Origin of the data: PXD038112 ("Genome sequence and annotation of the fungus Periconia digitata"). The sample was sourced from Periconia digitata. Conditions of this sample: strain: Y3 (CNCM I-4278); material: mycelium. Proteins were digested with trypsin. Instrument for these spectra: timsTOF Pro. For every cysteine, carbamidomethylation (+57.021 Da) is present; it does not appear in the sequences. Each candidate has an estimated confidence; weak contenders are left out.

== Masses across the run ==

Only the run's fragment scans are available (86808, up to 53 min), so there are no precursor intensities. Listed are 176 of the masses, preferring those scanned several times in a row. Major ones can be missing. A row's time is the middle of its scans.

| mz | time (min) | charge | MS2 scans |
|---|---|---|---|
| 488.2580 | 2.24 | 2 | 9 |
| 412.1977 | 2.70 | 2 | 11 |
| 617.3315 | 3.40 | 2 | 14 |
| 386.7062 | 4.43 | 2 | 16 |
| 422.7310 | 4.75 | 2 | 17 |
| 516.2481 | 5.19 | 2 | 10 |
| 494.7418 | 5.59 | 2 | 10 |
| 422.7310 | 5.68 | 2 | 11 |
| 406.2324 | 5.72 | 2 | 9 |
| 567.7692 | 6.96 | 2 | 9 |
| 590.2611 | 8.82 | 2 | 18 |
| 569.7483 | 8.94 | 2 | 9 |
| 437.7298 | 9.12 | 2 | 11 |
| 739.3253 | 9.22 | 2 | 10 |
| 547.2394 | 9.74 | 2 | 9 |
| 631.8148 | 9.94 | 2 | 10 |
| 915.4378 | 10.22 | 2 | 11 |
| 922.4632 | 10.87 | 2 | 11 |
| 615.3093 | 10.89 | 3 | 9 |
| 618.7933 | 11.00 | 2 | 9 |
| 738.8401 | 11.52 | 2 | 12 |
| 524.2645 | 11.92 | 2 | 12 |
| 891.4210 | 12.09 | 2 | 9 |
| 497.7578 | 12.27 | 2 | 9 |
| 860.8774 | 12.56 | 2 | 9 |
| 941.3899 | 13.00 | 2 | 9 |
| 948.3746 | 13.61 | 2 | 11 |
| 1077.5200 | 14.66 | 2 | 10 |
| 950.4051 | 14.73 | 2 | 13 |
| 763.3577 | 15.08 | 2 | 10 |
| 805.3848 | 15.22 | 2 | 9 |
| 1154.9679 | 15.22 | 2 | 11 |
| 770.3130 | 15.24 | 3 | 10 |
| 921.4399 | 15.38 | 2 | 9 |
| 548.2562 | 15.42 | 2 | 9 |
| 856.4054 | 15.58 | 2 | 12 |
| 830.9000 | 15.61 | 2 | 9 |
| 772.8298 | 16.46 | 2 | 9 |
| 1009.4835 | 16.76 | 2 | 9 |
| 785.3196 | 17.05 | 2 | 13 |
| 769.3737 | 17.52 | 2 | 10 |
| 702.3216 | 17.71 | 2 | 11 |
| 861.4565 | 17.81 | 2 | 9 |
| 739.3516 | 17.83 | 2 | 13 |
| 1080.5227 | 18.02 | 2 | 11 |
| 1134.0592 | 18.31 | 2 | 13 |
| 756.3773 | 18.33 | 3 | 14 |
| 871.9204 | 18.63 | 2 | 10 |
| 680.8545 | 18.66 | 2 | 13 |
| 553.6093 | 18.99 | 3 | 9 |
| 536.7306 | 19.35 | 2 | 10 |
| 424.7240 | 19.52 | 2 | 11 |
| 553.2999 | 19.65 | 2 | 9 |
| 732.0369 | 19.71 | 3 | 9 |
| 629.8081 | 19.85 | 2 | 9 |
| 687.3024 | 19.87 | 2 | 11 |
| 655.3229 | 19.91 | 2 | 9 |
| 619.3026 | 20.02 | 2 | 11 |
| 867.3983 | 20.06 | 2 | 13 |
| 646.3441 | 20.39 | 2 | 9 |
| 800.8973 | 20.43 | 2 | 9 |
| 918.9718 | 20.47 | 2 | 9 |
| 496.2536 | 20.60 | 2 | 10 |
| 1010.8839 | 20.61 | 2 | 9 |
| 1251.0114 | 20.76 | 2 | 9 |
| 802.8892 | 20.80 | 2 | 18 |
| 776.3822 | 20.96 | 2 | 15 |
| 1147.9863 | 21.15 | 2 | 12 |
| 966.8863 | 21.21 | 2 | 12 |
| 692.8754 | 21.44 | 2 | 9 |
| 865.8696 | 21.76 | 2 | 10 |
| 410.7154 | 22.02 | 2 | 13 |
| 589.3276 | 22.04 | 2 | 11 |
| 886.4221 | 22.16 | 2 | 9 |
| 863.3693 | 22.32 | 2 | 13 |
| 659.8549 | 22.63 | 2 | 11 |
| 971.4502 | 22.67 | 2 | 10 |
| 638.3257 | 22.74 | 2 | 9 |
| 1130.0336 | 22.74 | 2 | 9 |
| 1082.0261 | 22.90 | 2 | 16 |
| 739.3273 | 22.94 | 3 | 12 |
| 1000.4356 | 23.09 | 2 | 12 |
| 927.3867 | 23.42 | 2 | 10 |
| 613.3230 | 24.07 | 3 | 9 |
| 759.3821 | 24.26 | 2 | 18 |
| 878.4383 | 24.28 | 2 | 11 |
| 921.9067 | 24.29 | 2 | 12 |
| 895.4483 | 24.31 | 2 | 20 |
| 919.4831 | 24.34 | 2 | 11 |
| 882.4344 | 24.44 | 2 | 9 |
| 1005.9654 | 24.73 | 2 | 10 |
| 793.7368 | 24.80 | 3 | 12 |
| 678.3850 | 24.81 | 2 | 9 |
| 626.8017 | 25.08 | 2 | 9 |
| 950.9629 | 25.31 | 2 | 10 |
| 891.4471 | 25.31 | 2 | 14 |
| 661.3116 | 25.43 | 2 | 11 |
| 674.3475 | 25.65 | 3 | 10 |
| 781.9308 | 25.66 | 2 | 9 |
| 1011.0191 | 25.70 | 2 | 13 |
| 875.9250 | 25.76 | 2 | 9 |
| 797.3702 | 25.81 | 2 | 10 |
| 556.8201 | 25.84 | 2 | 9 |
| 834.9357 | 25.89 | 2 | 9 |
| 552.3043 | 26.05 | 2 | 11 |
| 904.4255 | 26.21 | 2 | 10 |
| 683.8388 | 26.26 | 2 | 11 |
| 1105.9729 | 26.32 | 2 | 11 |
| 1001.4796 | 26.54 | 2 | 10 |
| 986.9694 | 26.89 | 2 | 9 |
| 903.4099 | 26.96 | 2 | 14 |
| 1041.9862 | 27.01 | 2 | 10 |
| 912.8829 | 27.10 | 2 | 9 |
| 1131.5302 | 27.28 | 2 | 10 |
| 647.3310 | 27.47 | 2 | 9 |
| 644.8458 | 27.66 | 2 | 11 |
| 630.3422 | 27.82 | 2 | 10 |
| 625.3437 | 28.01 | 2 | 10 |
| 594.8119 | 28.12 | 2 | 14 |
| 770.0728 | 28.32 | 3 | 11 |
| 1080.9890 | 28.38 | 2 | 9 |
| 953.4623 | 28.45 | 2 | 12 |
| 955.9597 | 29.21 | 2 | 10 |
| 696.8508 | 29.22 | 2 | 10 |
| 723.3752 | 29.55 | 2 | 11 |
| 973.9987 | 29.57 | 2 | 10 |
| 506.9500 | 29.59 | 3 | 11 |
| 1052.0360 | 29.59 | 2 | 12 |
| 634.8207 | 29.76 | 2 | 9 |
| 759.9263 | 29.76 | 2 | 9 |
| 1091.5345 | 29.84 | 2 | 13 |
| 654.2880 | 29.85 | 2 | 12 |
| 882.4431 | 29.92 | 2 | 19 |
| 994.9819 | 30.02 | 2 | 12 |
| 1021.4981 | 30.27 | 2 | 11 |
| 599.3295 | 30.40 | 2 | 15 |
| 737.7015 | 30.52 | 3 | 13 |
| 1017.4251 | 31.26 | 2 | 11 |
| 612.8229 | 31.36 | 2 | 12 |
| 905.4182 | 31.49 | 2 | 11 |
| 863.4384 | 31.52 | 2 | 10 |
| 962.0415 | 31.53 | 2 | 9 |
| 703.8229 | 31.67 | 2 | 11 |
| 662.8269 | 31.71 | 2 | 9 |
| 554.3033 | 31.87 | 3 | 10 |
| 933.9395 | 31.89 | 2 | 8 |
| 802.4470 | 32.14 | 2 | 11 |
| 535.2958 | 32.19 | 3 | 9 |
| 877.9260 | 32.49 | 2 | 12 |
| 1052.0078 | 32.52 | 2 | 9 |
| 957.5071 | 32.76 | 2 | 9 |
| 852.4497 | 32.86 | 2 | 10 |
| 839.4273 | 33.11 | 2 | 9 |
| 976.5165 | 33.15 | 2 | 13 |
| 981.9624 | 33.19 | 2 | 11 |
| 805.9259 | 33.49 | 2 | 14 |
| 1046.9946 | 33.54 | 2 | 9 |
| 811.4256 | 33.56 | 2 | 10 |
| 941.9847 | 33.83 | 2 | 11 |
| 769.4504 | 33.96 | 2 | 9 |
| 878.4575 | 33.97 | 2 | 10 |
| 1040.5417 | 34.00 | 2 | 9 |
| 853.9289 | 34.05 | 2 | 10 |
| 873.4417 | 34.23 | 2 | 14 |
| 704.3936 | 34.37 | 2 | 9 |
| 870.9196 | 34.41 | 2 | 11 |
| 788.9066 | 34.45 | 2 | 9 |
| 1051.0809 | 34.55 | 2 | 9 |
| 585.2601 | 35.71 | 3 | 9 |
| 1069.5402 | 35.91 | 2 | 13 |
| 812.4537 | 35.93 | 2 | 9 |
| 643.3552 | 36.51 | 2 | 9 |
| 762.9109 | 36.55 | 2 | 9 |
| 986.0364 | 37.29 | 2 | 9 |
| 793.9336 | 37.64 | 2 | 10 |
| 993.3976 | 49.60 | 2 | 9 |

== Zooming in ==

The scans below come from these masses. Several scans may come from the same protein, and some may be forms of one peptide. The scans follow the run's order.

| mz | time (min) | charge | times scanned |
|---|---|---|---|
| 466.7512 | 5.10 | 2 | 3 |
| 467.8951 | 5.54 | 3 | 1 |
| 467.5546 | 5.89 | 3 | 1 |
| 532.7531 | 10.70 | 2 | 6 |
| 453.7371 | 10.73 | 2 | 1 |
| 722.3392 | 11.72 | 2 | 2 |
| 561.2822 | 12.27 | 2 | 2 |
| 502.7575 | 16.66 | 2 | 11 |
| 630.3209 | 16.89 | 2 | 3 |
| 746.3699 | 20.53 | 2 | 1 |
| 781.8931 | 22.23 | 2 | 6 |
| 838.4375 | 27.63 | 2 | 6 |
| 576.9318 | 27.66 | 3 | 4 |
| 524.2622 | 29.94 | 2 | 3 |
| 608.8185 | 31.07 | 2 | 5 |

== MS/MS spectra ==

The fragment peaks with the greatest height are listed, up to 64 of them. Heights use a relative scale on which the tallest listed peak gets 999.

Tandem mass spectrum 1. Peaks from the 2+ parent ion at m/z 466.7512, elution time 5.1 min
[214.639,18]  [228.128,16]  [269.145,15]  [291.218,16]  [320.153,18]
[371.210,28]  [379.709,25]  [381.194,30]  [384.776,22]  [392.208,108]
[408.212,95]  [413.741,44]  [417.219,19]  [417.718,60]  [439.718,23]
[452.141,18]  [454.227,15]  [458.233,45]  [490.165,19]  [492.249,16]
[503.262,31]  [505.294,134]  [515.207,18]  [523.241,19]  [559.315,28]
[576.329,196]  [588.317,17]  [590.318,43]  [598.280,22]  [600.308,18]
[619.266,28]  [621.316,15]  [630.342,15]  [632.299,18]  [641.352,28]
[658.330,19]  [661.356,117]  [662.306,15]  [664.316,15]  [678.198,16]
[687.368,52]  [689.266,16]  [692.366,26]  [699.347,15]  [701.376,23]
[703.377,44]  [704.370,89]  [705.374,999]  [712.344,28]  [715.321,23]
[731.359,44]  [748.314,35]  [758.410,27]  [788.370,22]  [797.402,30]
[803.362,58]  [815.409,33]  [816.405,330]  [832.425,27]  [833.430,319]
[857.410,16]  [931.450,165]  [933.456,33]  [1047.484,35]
Identified fragments:
m/z 705.374: y7
m/z 816.405: y8-17
m/z 833.430: y8
m/z 576.329: y6
m/z 505.294: y5
m/z 392.208: y4
m/z 408.212: y8-18^2
m/z 687.368: y7-18
m/z 458.233: prec-17^2
m/z 417.219: y8^2
Interpretation: VQEALASSK
Match probability: 99%
Could also be: n/a

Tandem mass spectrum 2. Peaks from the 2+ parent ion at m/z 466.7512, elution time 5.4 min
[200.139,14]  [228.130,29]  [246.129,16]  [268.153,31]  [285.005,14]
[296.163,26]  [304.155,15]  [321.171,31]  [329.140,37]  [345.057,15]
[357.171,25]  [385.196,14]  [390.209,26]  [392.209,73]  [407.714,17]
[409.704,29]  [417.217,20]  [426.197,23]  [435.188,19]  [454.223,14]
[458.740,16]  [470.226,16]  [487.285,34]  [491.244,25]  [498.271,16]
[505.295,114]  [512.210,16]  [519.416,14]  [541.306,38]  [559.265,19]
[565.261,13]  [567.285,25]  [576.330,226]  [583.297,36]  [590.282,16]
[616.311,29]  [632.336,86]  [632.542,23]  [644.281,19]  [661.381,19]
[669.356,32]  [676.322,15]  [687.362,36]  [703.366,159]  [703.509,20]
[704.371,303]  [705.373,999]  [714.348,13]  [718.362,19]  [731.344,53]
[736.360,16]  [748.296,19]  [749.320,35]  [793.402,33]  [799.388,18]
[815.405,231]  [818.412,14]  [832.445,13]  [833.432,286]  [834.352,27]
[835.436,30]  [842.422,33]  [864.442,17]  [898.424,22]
Same precursor as scan 1 and at about the same time. Recurring here: that scan's y4, y5, y6, y7, y8 and y8^2.
Identified fragments:
m/z 705.373: y7
m/z 833.432: y8
m/z 815.405: y8-18
m/z 576.330: y6
m/z 505.295: y5
m/z 392.209: y4
m/z 541.306: b5
m/z 329.140: int(QEA)
m/z 687.362: y7-18
m/z 487.285: y5-18
m/z 321.171: y3
m/z 228.130: b2
m/z 357.171: b3
m/z 417.217: y8^2
m/z 304.155: y3-17
m/z 200.139: a2
Interpretation: VQEALASSK
Match probability: 99%
Could also be: n/a

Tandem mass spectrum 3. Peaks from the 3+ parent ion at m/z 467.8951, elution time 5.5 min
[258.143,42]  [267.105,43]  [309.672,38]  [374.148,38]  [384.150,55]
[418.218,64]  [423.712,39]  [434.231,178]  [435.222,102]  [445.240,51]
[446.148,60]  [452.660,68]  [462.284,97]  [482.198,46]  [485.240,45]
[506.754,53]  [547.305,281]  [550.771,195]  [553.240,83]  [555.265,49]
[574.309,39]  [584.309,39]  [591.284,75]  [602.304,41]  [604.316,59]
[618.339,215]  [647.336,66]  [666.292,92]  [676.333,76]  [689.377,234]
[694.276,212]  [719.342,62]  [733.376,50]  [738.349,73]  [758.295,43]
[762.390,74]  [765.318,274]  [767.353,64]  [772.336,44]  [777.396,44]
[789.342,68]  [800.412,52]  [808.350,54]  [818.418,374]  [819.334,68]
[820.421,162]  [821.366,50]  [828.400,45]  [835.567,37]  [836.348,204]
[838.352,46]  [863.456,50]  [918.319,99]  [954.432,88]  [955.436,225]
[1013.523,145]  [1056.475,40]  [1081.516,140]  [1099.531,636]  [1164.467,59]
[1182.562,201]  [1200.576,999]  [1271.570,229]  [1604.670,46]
Identified fragments:
m/z 1200.576: y12
m/z 1099.531: y11
m/z 818.418: y8
m/z 547.305: y5
m/z 765.318: b8-18
m/z 689.377: y7
m/z 618.339: y6
m/z 694.276: b7-18
m/z 836.348: b9-18
m/z 1182.562: y12-18
m/z 1081.516: y11-18
m/z 506.754: y10^2
m/z 800.412: y8-18
m/z 267.105: int(HE)
m/z 258.143: y2-18
m/z 309.672: y6^2
Interpretation: EATSGHEAALSAEK as its M+1 isotope
Match probability: 99%
Could also be: n/a

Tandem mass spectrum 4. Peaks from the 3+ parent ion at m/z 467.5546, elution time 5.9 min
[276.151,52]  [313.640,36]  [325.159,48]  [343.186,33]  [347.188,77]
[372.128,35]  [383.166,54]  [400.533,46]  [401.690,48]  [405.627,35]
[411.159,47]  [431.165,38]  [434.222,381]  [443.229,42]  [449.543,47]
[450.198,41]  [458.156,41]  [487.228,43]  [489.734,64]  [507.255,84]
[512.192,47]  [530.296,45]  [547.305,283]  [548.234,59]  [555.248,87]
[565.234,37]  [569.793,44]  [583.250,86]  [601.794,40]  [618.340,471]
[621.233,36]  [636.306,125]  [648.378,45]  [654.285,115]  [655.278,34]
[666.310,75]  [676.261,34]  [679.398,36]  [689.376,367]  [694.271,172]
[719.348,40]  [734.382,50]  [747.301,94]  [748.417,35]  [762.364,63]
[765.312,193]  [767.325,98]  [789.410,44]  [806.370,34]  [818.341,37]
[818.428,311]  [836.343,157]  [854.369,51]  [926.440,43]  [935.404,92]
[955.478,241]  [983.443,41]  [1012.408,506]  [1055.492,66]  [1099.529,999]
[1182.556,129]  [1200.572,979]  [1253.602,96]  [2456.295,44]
Identified fragments:
m/z 1099.529: y11
m/z 1200.572: y12
m/z 618.340: y6
m/z 434.222: y4
m/z 689.376: y7
m/z 818.428: y8
m/z 547.305: y5
m/z 955.478: y9
m/z 765.312: b8-18
m/z 694.271: b7-18
m/z 836.343: b9-18
m/z 1182.556: y12-18
m/z 636.306: y13^2
m/z 1253.602: y13-18
m/z 555.248: a6
m/z 583.250: b6
m/z 347.188: y3
m/z 383.166: b8-18^2
m/z 276.151: y2
m/z 854.369: b9
m/z 411.159: int(SGHE)
m/z 565.234: b6-18
Interpretation: EATSGHEAALSAEK
Match probability: 99%
Could also be: n/a

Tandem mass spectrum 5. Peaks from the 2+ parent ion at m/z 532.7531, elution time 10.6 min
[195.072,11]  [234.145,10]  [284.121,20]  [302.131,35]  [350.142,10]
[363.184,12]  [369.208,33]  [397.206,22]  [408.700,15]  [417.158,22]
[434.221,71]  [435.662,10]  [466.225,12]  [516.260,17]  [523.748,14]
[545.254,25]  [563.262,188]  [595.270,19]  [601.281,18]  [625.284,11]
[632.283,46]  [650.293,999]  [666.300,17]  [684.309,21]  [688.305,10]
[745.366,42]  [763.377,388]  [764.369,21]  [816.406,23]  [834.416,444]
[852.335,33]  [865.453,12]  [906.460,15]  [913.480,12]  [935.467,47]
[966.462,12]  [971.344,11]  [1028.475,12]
Identified fragments:
m/z 650.293: y6
m/z 834.416: y8
m/z 763.377: y7
m/z 563.262: y5
m/z 434.221: y4
m/z 935.467: y9
m/z 632.283: y6-18
m/z 745.366: y7-18
m/z 302.131: b3
m/z 545.254: y5-18
m/z 816.406: y8-18
m/z 397.206: b4-18
m/z 417.158: int(SEAE)
m/z 684.309: b7-18
m/z 284.121: b3-18
m/z 523.748: prec-18^2
m/z 363.184: y3
m/z 234.145: y2
Interpretation: ETALSEAESK
Match probability: 99%
Could also be: n/a

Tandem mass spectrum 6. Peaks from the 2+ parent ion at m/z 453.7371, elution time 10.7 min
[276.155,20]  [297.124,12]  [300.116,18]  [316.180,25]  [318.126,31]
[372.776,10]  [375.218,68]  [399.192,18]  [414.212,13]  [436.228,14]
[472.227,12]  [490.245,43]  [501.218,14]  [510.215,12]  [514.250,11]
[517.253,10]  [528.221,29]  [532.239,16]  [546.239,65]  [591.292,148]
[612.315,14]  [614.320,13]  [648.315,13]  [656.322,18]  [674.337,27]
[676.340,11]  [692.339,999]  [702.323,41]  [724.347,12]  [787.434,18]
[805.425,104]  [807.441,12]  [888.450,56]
Identified fragments:
m/z 692.339: y6
m/z 591.292: y5
m/z 805.425: y7
m/z 375.218: y3
m/z 490.245: y4
m/z 318.126: int(TTD)
m/z 674.337: y6-18
m/z 316.180: b3
m/z 276.155: y2
m/z 300.116: int(TTD-18)
m/z 472.227: y4-18
m/z 514.250: b5-18
Interpretation: TLTTDVEK
Match probability: 99%
Could also be: n/a

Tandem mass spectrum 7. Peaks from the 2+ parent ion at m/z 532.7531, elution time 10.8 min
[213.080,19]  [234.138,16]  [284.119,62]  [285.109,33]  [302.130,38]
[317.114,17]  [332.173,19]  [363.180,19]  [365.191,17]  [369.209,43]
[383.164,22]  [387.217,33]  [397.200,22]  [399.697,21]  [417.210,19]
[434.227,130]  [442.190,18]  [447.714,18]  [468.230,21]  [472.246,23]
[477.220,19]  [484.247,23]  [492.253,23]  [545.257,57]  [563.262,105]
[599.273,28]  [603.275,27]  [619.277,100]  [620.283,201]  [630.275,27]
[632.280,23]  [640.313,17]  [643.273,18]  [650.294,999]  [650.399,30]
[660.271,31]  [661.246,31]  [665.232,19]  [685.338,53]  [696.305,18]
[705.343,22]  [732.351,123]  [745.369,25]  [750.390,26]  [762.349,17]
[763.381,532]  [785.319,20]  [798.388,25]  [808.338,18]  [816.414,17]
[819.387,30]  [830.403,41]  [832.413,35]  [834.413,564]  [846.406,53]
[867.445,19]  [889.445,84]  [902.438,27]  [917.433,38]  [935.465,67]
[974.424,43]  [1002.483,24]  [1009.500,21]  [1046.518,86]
Same precursor as scan 5 and at about the same time. Recurring here: scan 5's b3, y3, y4, y5, y6, y7, y8 and y9.
Identified fragments:
m/z 650.294: y6
m/z 834.413: y8
m/z 763.381: y7
m/z 434.227: y4
m/z 563.262: y5
m/z 935.465: y9
m/z 284.119: b3-18
m/z 545.257: y5-18
m/z 302.130: b3
m/z 917.433: y9-18
m/z 745.369: y7-18
m/z 632.280: y6-18
m/z 484.247: b5-18
m/z 397.200: b4-18
m/z 468.230: y9^2
m/z 363.180: y3
m/z 816.414: y8-18
Interpretation: ETALSEAESK
Match probability: 99%
Could also be: n/a

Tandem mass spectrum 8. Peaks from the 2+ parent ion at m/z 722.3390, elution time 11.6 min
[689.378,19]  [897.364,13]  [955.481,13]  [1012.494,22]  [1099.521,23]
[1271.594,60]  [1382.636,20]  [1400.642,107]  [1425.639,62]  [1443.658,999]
Identified fragments:
m/z 1443.658: prec
m/z 1271.594: y13
m/z 1099.521: y11
m/z 1012.494: y10
m/z 689.378: y7
m/z 897.364: b9
m/z 955.481: y9
Interpretation: [Carbamyl]-EATSGHEAALSAEK
Match probability: 35%
Could also be: n/a

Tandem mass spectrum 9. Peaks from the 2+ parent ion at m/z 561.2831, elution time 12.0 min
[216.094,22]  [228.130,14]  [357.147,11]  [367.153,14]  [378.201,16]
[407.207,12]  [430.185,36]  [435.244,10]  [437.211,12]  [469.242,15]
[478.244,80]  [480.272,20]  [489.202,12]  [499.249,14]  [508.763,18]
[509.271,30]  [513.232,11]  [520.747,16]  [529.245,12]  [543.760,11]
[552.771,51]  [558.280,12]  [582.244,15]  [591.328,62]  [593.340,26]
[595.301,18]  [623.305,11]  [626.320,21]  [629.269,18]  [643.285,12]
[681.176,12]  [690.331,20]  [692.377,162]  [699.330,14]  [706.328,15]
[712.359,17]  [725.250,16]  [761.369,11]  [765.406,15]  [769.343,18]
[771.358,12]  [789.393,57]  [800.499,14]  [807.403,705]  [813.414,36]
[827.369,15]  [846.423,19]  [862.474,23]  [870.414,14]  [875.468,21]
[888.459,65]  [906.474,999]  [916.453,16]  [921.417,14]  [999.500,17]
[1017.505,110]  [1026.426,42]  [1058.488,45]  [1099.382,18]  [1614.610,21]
Identified fragments:
m/z 906.474: y8
m/z 807.403: y7
m/z 692.377: y6
m/z 1017.505: y9-17
m/z 478.244: y4
m/z 888.459: y8-18
m/z 591.328: y5
m/z 789.393: y7-18
m/z 552.771: prec-17^2
m/z 430.185: b4
m/z 216.094: b2
m/z 626.320: b6-18
m/z 846.423: b8
m/z 508.763: y9-18^2
m/z 228.130: int(QV)
m/z 513.232: b5-18
Interpretation: SQVDTLTTEK
Match probability: 99%
Could also be: n/a

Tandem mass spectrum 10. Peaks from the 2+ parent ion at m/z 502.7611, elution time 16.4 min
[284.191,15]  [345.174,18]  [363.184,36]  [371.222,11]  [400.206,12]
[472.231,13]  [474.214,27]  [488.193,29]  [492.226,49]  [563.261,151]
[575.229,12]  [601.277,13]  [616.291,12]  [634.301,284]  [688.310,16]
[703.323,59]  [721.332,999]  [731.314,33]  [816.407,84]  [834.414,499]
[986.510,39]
Identified fragments:
m/z 721.332: y7
m/z 834.414: y8
m/z 634.301: y6
m/z 563.261: y5
m/z 816.407: y8-18
m/z 703.323: y7-18
m/z 492.226: y4
m/z 363.184: y3
m/z 474.214: y4-18
m/z 345.174: y3-18
m/z 284.191: b3
m/z 616.291: y6-18
m/z 371.222: b4
Interpretation: GLLSAAEESK
Match probability: 99%
Could also be: n/a

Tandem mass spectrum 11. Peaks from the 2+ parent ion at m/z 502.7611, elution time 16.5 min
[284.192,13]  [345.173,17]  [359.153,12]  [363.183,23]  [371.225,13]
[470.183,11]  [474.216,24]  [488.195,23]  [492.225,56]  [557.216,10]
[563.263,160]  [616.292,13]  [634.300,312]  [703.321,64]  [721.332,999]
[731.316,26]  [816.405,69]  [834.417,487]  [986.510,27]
Same precursor as scan 10 and at about the same time. The peaks in common include that scan's b3, b4, y3, y4, y5, y6, y7 and y8.
Identified fragments:
m/z 721.332: y7
m/z 834.417: y8
m/z 634.300: y6
m/z 563.263: y5
m/z 816.405: y8-18
m/z 703.321: y7-18
m/z 492.225: y4
m/z 474.216: y4-18
m/z 363.183: y3
m/z 345.173: y3-18
m/z 371.225: b4
m/z 616.292: y6-18
m/z 284.192: b3
m/z 359.153: int(SAAE)
Interpretation: GLLSAAEESK
Match probability: 99%
Could also be: n/a

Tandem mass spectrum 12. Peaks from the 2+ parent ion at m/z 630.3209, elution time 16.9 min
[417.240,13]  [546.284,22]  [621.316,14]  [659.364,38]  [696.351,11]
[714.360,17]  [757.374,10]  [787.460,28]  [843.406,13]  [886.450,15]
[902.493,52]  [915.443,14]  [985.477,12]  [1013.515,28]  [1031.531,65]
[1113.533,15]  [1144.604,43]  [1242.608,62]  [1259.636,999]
Identified fragments:
m/z 1259.636: prec
m/z 1031.531: y9
m/z 902.493: y8
m/z 1144.604: y10
m/z 659.364: y6
m/z 1013.515: y9-18
m/z 787.460: y7
m/z 546.284: y5
m/z 714.360: b6
m/z 1113.533: b10
m/z 621.316: prec-18^2
m/z 843.406: b7
m/z 417.240: y4
m/z 985.477: b9
m/z 696.351: b6-18
Interpretation: DLEDKLEAAQK
Match probability: 99%
Could also be: n/a

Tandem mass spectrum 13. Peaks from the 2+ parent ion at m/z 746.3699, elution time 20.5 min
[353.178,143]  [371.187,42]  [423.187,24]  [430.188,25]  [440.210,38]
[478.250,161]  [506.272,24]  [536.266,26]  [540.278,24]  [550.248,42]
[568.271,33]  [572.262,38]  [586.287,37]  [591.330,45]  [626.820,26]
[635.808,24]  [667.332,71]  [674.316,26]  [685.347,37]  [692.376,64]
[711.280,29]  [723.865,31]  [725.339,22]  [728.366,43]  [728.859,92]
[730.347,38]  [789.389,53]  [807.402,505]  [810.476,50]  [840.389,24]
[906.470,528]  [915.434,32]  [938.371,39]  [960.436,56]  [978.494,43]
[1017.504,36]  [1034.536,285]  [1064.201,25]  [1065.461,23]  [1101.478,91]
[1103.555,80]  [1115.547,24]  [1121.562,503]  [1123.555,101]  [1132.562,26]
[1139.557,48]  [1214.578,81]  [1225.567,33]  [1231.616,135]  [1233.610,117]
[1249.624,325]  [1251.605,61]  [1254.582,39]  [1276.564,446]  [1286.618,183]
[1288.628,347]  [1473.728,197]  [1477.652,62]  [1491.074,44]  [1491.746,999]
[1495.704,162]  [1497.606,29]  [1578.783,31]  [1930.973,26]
Relative to scan 9, the neutral mass is about 370.17 Da heavier. The peaks in common include scan 9's y4, y5, y6, y7 and y8.
Identified fragments:
m/z 1491.746: prec
m/z 906.470: y8
m/z 807.402: y7
m/z 1121.562: y10
m/z 1249.624: y11
m/z 1034.536: y9
m/z 478.250: y4
m/z 353.178: b3-18
m/z 1231.616: y11-18
m/z 1103.555: y10-18
m/z 667.332: b6-18
m/z 692.376: y6
m/z 789.389: y7-18
m/z 591.330: y5
m/z 371.187: b3
m/z 440.210: b4-18
m/z 586.287: b5
m/z 685.347: b6
m/z 1017.504: y9-17
m/z 568.271: b5-18
m/z 430.188: int(SQVD)
m/z 1115.547: b10
Interpretation: ELQSQVDTLTTEK
Match probability: 99%
Could also be: n/a

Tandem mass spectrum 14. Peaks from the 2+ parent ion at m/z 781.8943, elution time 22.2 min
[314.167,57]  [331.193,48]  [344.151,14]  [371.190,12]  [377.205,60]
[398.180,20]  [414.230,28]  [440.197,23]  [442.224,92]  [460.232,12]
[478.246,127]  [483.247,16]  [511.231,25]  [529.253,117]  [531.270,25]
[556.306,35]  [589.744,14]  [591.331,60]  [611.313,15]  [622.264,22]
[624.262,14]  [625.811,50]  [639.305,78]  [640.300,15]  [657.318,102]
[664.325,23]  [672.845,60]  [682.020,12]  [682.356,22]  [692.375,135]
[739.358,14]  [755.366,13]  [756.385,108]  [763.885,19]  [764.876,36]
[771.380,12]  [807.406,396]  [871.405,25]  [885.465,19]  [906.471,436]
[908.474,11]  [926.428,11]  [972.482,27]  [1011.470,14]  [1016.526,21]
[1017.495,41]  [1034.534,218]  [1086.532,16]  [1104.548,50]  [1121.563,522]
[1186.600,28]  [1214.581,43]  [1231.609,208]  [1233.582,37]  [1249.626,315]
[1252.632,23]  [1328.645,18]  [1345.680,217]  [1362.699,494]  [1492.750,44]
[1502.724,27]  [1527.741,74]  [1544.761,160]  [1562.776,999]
Against scan 13, this peptide measures about 71.05 Da heavier. Recurring here: scan 13's y4, y5, y6, y7, y8, y9, y10 and y11. Moved by the same mass: scan 13's b3 to 442.224 (b4 here), b6 to 756.385 (b7 here), b10 to 1186.600 (b11 here).
Identified fragments:
m/z 1562.776: prec
m/z 1121.563: y10
m/z 1362.699: y12
m/z 906.471: y8
m/z 807.406: y7
m/z 1249.626: y11
m/z 1034.534: y9
m/z 1345.680: y12-17
m/z 1231.609: y11-18
m/z 692.375: y6
m/z 478.246: y4
m/z 529.253: b5
m/z 756.385: b7
m/z 657.318: b6
m/z 442.224: b4
m/z 639.305: b6-18
m/z 672.845: y12-18^2
m/z 377.205: y3
m/z 591.331: y5
m/z 314.167: b3
m/z 1104.548: y10-17
m/z 1017.495: y9-17
m/z 1186.600: b11
m/z 414.230: a4
m/z 972.482: b9
m/z 871.405: b8
m/z 1016.526: y9-18
m/z 640.300: b6-17
m/z 739.358: b7-17
m/z 371.190: int(ELQ)
m/z 460.232: y4-18
Interpretation: AELQSQVDTLTTEK
Match probability: 99%
Could also be: n/a

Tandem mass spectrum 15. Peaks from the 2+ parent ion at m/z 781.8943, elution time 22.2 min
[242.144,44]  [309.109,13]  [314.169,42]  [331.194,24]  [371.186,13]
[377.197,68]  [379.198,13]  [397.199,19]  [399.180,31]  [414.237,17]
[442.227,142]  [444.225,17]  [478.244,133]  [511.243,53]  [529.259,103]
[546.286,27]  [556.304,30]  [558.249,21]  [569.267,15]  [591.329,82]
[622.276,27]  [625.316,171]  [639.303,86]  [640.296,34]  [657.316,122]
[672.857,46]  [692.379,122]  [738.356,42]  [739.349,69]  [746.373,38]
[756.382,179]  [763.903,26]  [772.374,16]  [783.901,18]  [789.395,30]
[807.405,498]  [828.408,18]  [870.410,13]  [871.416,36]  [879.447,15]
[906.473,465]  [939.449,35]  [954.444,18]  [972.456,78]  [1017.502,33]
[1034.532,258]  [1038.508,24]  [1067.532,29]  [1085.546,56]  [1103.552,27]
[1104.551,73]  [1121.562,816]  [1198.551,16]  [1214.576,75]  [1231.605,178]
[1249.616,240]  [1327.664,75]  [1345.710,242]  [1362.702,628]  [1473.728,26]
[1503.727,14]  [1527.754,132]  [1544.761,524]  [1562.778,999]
The same precursor as scan 14 and at about the same time. Shared peaks include scan 14's y5, y6, y7, y8, y9, y10, y11 and y12.
Identified fragments:
m/z 1562.778: prec
m/z 1121.562: y10
m/z 1362.702: y12
m/z 807.405: y7
m/z 906.473: y8
m/z 1034.532: y9
m/z 1249.616: y11
m/z 756.382: b7
m/z 1231.605: y11-18
m/z 625.316: y11^2
m/z 442.227: b4
m/z 478.244: y4
m/z 657.316: b6
m/z 692.379: y6
m/z 529.259: b5
m/z 639.303: b6-18
m/z 591.329: y5
m/z 972.456: b9
m/z 739.349: b7-17
m/z 377.197: y3
m/z 1085.546: b10
m/z 511.243: b5-18
m/z 672.857: y12-18^2
m/z 314.169: b3
m/z 746.373: y13^2
m/z 871.416: b8
m/z 640.296: b6-17
m/z 1017.502: y9-17
m/z 789.395: y7-18
m/z 1067.532: b10-18
m/z 1103.552: y10-18
m/z 1473.728: y13-18
m/z 954.444: b9-18
Interpretation: AELQSQVDTLTTEK
Match probability: 99%
Could also be: n/a

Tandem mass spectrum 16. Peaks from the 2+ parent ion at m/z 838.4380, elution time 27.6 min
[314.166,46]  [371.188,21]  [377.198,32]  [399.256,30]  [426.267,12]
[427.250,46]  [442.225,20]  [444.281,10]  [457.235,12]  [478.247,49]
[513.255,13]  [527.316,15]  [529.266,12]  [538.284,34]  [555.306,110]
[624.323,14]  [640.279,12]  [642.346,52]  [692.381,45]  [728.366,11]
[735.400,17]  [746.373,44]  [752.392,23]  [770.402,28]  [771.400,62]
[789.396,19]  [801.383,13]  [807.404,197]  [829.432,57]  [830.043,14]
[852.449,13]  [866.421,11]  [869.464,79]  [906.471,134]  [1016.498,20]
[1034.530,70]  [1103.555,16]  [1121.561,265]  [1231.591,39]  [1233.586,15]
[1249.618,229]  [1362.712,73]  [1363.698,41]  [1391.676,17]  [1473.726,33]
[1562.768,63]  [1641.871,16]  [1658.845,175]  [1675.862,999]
Compared with scan 14, the neutral mass is about 113.09 Da heavier. Shared peaks include scan 14's y4, y6, y7, y8, y9, y10, y11 and y12. Shifted by that mass: that scan's b3 to 427.250 (b4 here), b4 to 555.306 (b5 here), b5 to 642.346 (b6 here), b6 to 770.402 (b7 here), b7 to 869.464 (b8 here).
Identified fragments:
m/z 1675.862: prec
m/z 1121.561: y10
m/z 1249.618: y11
m/z 807.404: y7
m/z 906.471: y8
m/z 555.306: b5
m/z 869.464: b8
m/z 1362.712: y12
m/z 1034.530: y9
m/z 1562.768: y14
m/z 829.432: prec-18^2
m/z 642.346: b6
m/z 478.247: y4
m/z 427.250: b4
m/z 314.166: b3
m/z 692.381: y6
m/z 746.373: y13^2
m/z 1231.591: y11-18
m/z 538.284: b5-17
m/z 1473.726: y13-18
m/z 377.198: y3
m/z 399.256: a4
m/z 770.402: b7
m/z 752.392: b7-18
m/z 371.188: int(ELQ)
m/z 442.225: int(AELQ)
m/z 1016.498: y9-18
m/z 789.396: y7-18
m/z 1103.555: y10-18
m/z 527.316: a5
m/z 624.323: b6-18
m/z 852.449: b8-17
m/z 457.235: int(LQSQ)
Interpretation: LAELQSQVDTLTTEK
Match probability: 99%
Could also be: n/a

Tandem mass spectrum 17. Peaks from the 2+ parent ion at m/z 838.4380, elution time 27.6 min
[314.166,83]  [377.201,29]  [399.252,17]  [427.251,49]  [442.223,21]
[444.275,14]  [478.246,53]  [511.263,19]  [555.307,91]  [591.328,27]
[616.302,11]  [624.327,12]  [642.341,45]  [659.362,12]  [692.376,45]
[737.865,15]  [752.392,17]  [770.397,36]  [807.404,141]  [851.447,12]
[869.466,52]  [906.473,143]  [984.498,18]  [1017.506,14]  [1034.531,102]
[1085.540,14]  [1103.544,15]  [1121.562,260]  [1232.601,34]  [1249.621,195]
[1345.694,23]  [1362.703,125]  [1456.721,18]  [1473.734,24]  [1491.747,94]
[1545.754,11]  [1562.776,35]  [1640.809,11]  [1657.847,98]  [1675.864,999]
The same precursor as scan 16 and at about the same time. The peaks in common include that scan's y6, y7, y8, y9, y10, y11, y12 and y14.
Identified fragments:
m/z 1675.864: prec
m/z 1121.562: y10
m/z 1249.621: y11
m/z 906.473: y8
m/z 807.404: y7
m/z 1362.703: y12
m/z 1034.531: y9
m/z 1491.747: y13
m/z 555.307: b5
m/z 314.166: b3
m/z 478.246: y4
m/z 869.466: b8
m/z 427.251: b4
m/z 692.376: y6
m/z 642.341: b6
m/z 770.397: b7
m/z 1562.776: y14
m/z 1232.601: y11-17
m/z 377.201: y3
m/z 591.328: y5
m/z 1473.734: y13-18
m/z 1345.694: y12-17
m/z 442.223: int(AELQ)
m/z 984.498: b9
m/z 752.392: b7-18
m/z 1103.544: y10-18
m/z 737.865: y13-17^2
m/z 1085.540: b10
m/z 1017.506: y9-17
m/z 624.327: b6-18
m/z 851.447: b8-18
m/z 1545.754: y14-17
m/z 616.302: y11-18^2
Interpretation: LAELQSQVDTLTTEK
Match probability: 99%
Could also be: n/a

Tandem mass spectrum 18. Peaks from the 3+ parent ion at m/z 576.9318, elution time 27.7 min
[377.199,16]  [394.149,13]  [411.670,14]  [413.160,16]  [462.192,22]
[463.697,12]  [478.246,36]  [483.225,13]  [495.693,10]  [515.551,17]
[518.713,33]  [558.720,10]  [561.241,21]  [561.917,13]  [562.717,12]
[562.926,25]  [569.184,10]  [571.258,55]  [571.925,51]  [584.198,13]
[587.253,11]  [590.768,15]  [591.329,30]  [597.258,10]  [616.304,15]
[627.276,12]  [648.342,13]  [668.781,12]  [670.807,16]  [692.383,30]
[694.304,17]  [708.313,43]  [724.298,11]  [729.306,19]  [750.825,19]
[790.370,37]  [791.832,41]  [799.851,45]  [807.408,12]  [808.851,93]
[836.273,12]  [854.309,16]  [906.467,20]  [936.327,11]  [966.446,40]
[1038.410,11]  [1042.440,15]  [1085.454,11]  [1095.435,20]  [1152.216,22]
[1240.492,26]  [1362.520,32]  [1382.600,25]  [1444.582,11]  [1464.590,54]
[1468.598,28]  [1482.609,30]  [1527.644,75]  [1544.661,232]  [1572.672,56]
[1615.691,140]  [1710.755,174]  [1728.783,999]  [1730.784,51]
Identified fragments: none made
Interpretation: unassigned

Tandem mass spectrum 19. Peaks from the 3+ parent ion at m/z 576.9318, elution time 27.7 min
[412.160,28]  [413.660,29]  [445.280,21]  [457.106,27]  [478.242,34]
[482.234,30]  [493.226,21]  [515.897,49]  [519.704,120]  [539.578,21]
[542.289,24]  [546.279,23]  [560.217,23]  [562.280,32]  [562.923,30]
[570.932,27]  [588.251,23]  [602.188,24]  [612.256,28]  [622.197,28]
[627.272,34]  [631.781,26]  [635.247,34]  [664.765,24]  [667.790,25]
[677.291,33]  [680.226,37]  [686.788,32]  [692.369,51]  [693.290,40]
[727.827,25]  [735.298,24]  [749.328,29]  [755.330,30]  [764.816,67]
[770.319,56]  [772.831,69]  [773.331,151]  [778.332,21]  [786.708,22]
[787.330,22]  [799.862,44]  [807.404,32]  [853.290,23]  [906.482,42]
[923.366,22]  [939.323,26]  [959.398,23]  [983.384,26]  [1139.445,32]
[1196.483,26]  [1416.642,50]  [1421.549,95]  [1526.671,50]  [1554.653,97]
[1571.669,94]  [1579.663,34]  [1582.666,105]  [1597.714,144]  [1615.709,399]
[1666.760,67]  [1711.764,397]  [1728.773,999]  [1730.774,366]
Compared with scan 16, the neutral mass is about 52.91 Da heavier. The peaks in common include that scan's y4, y6, y7 and y8. Moved by the same mass, divided by the ion's charge: scan 16's y13^2 to 772.831, y14 to 1615.709.
Identified fragments:
m/z 1728.773: prec
m/z 1615.709: y14
m/z 1597.714: y14-18
m/z 1582.666: b14
m/z 772.831: y13^2
m/z 692.369: y6
m/z 1526.671: y13-18
m/z 906.482: y8
m/z 478.242: y4
m/z 807.404: y7
m/z 570.932: prec-18^3
Interpretation: LAELQSQVDTLTTEK plus an iron(III) ion in place of three protons (+52.911 Da), site not determined
Match probability: 90%
Could also be: n/a

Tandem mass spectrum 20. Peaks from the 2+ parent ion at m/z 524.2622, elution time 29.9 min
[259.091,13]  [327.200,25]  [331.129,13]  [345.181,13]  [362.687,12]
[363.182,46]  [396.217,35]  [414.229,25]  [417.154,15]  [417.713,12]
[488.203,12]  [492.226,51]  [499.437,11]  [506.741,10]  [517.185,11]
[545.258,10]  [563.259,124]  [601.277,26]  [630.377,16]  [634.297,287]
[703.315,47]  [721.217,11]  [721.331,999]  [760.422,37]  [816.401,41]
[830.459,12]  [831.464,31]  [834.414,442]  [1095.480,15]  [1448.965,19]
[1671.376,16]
Against scan 10, this peptide measures about 43.00 Da heavier. Recurring here: that scan's y3, y4, y5, y6, y7 and y8. Shifted by that mass: that scan's b3 to 327.200, b4 to 414.229.
Identified fragments:
m/z 721.331: y7
m/z 834.414: y8
m/z 634.297: y6
m/z 563.259: y5
m/z 492.226: y4
m/z 703.315: y7-18
m/z 363.182: y3
m/z 816.401: y8-18
m/z 396.217: b4-18
m/z 327.200: b3
m/z 414.229: b4
m/z 345.181: y3-18
m/z 259.091: int(EE)
m/z 417.713: y8^2
m/z 545.258: y5-18
Interpretation: [Carbamyl]-GLLSAAEESK
Match probability: 85%
Could also be: n/a

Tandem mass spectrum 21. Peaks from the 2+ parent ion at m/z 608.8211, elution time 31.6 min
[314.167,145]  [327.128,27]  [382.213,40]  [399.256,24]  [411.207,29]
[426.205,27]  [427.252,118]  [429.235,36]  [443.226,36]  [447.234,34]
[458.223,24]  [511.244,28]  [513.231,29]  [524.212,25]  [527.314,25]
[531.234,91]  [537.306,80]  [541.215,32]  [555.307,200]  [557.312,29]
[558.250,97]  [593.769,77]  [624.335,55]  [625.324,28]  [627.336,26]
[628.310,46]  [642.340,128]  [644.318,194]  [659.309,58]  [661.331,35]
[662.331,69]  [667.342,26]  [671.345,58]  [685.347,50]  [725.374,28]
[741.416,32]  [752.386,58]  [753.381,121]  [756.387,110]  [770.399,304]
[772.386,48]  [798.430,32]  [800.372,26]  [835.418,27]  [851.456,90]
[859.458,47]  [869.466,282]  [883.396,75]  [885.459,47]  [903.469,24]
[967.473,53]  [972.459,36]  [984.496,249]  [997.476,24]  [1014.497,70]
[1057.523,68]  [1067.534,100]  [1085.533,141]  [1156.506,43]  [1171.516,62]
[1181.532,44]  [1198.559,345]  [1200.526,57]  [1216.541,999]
Compared with scan 16, this peptide measures about 459.23 Da lighter. Shared peaks include that scan's b3, b4, b5, b6, b7 and b8. Moved by the same mass: that scan's y10 to 662.331 (y6 here), y12 to 903.469 (y8 here).
Identified fragments:
m/z 770.399: b7
m/z 869.466: b8
m/z 984.496: b9
m/z 555.307: b5
m/z 644.318: y6-18
m/z 314.167: b3
m/z 1085.533: b10
m/z 642.340: b6
m/z 427.252: b4
m/z 1067.534: b10-18
m/z 851.456: b8-18
m/z 1014.497: y9-18
m/z 662.331: y6
m/z 752.386: b7-18
m/z 624.335: b6-18
m/z 967.473: b9-17
m/z 772.386: y7-18
m/z 885.459: y8-18
m/z 429.235: y4-18
m/z 527.314: a5
m/z 903.469: y8
m/z 399.256: a4
m/z 458.223: int(ELQS)
Interpretation: LAELQSQVDTL
Match probability: 99%
Could also be: n/a

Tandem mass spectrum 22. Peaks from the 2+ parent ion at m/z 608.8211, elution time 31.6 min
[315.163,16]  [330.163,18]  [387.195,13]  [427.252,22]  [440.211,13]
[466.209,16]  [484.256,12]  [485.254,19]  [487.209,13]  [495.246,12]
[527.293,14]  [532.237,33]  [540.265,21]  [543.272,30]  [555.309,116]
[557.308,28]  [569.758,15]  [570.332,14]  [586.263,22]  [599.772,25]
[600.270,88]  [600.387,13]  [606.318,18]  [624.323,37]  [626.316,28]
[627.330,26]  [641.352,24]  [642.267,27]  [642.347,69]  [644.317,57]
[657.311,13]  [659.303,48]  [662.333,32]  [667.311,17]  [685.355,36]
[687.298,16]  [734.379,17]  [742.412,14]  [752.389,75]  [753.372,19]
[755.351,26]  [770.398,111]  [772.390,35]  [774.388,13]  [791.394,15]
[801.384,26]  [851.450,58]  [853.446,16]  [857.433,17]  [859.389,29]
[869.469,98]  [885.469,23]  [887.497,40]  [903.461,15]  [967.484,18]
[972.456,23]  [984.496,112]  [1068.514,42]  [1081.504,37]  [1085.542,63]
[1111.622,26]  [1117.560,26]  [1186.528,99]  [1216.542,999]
Same precursor as scan 21 and at about the same time. Recurring here: scan 21's b5, b6, b7, b8, b9, b10, y6 and y8.
Identified fragments:
m/z 555.309: b5
m/z 984.496: b9
m/z 770.398: b7
m/z 869.469: b8
m/z 752.389: b7-18
m/z 642.347: b6
m/z 1085.542: b10
m/z 851.450: b8-18
m/z 644.317: y6-18
m/z 1068.514: b10-17
m/z 624.323: b6-18
m/z 772.390: y7-18
m/z 662.333: y6
m/z 885.469: y8-18
m/z 427.252: b4
m/z 753.372: b7-17
m/z 330.163: y3-18
m/z 315.163: int(SQV)
m/z 903.461: y8
Interpretation: LAELQSQVDTL
Match probability: 99%
Could also be: n/a

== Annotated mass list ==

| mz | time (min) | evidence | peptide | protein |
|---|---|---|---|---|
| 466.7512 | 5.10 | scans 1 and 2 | VQEALASSK | Uncharacterized protein (A0A9W4UFV2) |
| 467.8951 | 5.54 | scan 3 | EATSGHEAALSAEK as its M+1 isotope | Uncharacterized protein (A0A9W4UFV2) |
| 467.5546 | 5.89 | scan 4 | EATSGHEAALSAEK | Uncharacterized protein (A0A9W4UFV2) |
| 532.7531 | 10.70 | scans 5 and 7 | ETALSEAESK | Uncharacterized protein (A0A9W4UFV2) |
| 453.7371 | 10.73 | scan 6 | TLTTDVEK | Uncharacterized protein (A0A9W4UFV2) |
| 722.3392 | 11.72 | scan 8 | [Carbamyl]-EATSGHEAALSAEK (only a guess) | Uncharacterized protein (A0A9W4UFV2), if the peptide is right |
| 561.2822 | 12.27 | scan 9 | SQVDTLTTEK | Uncharacterized protein (A0A9W4UFV2) |
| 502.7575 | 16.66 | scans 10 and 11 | GLLSAAEESK | Uncharacterized protein (A0A9W4UFV2) |
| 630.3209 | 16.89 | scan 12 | DLEDKLEAAQK | Uncharacterized protein (A0A9W4UFV2) |
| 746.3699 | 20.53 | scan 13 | ELQSQVDTLTTEK | Uncharacterized protein (A0A9W4UFV2) |
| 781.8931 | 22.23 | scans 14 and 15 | AELQSQVDTLTTEK | Uncharacterized protein (A0A9W4UFV2) |
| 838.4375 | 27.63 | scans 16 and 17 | LAELQSQVDTLTTEK | Uncharacterized protein (A0A9W4UFV2) |
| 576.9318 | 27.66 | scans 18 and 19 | LAELQSQVDTLTTEK with an iron(III) ion in place of three protons (+52.911 Da); the site is not settled | Uncharacterized protein (A0A9W4UFV2) |
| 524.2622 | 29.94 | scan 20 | [Carbamyl]-GLLSAAEESK | Uncharacterized protein (A0A9W4UFV2) |
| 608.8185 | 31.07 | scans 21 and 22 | LAELQSQVDTL | Uncharacterized protein (A0A9W4UFV2) |

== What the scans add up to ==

- Scans 1, 2, 3, 4, 5, 6, 7, 9, 10, 11, 12, 13, 14, 15, 16, 17, 19, 20, 21 and 22: 11 peptides of Uncharacterized protein (PDIGIT_LOCUS7175, A0A9W4UFV2). These scans cover residues 1032-1039, 1049-1058, 1070-1083, 1121-1135, 1139-1148, 1177-1185 and 1207-1217 of its 1320 residues. Scan 8 may belong here too.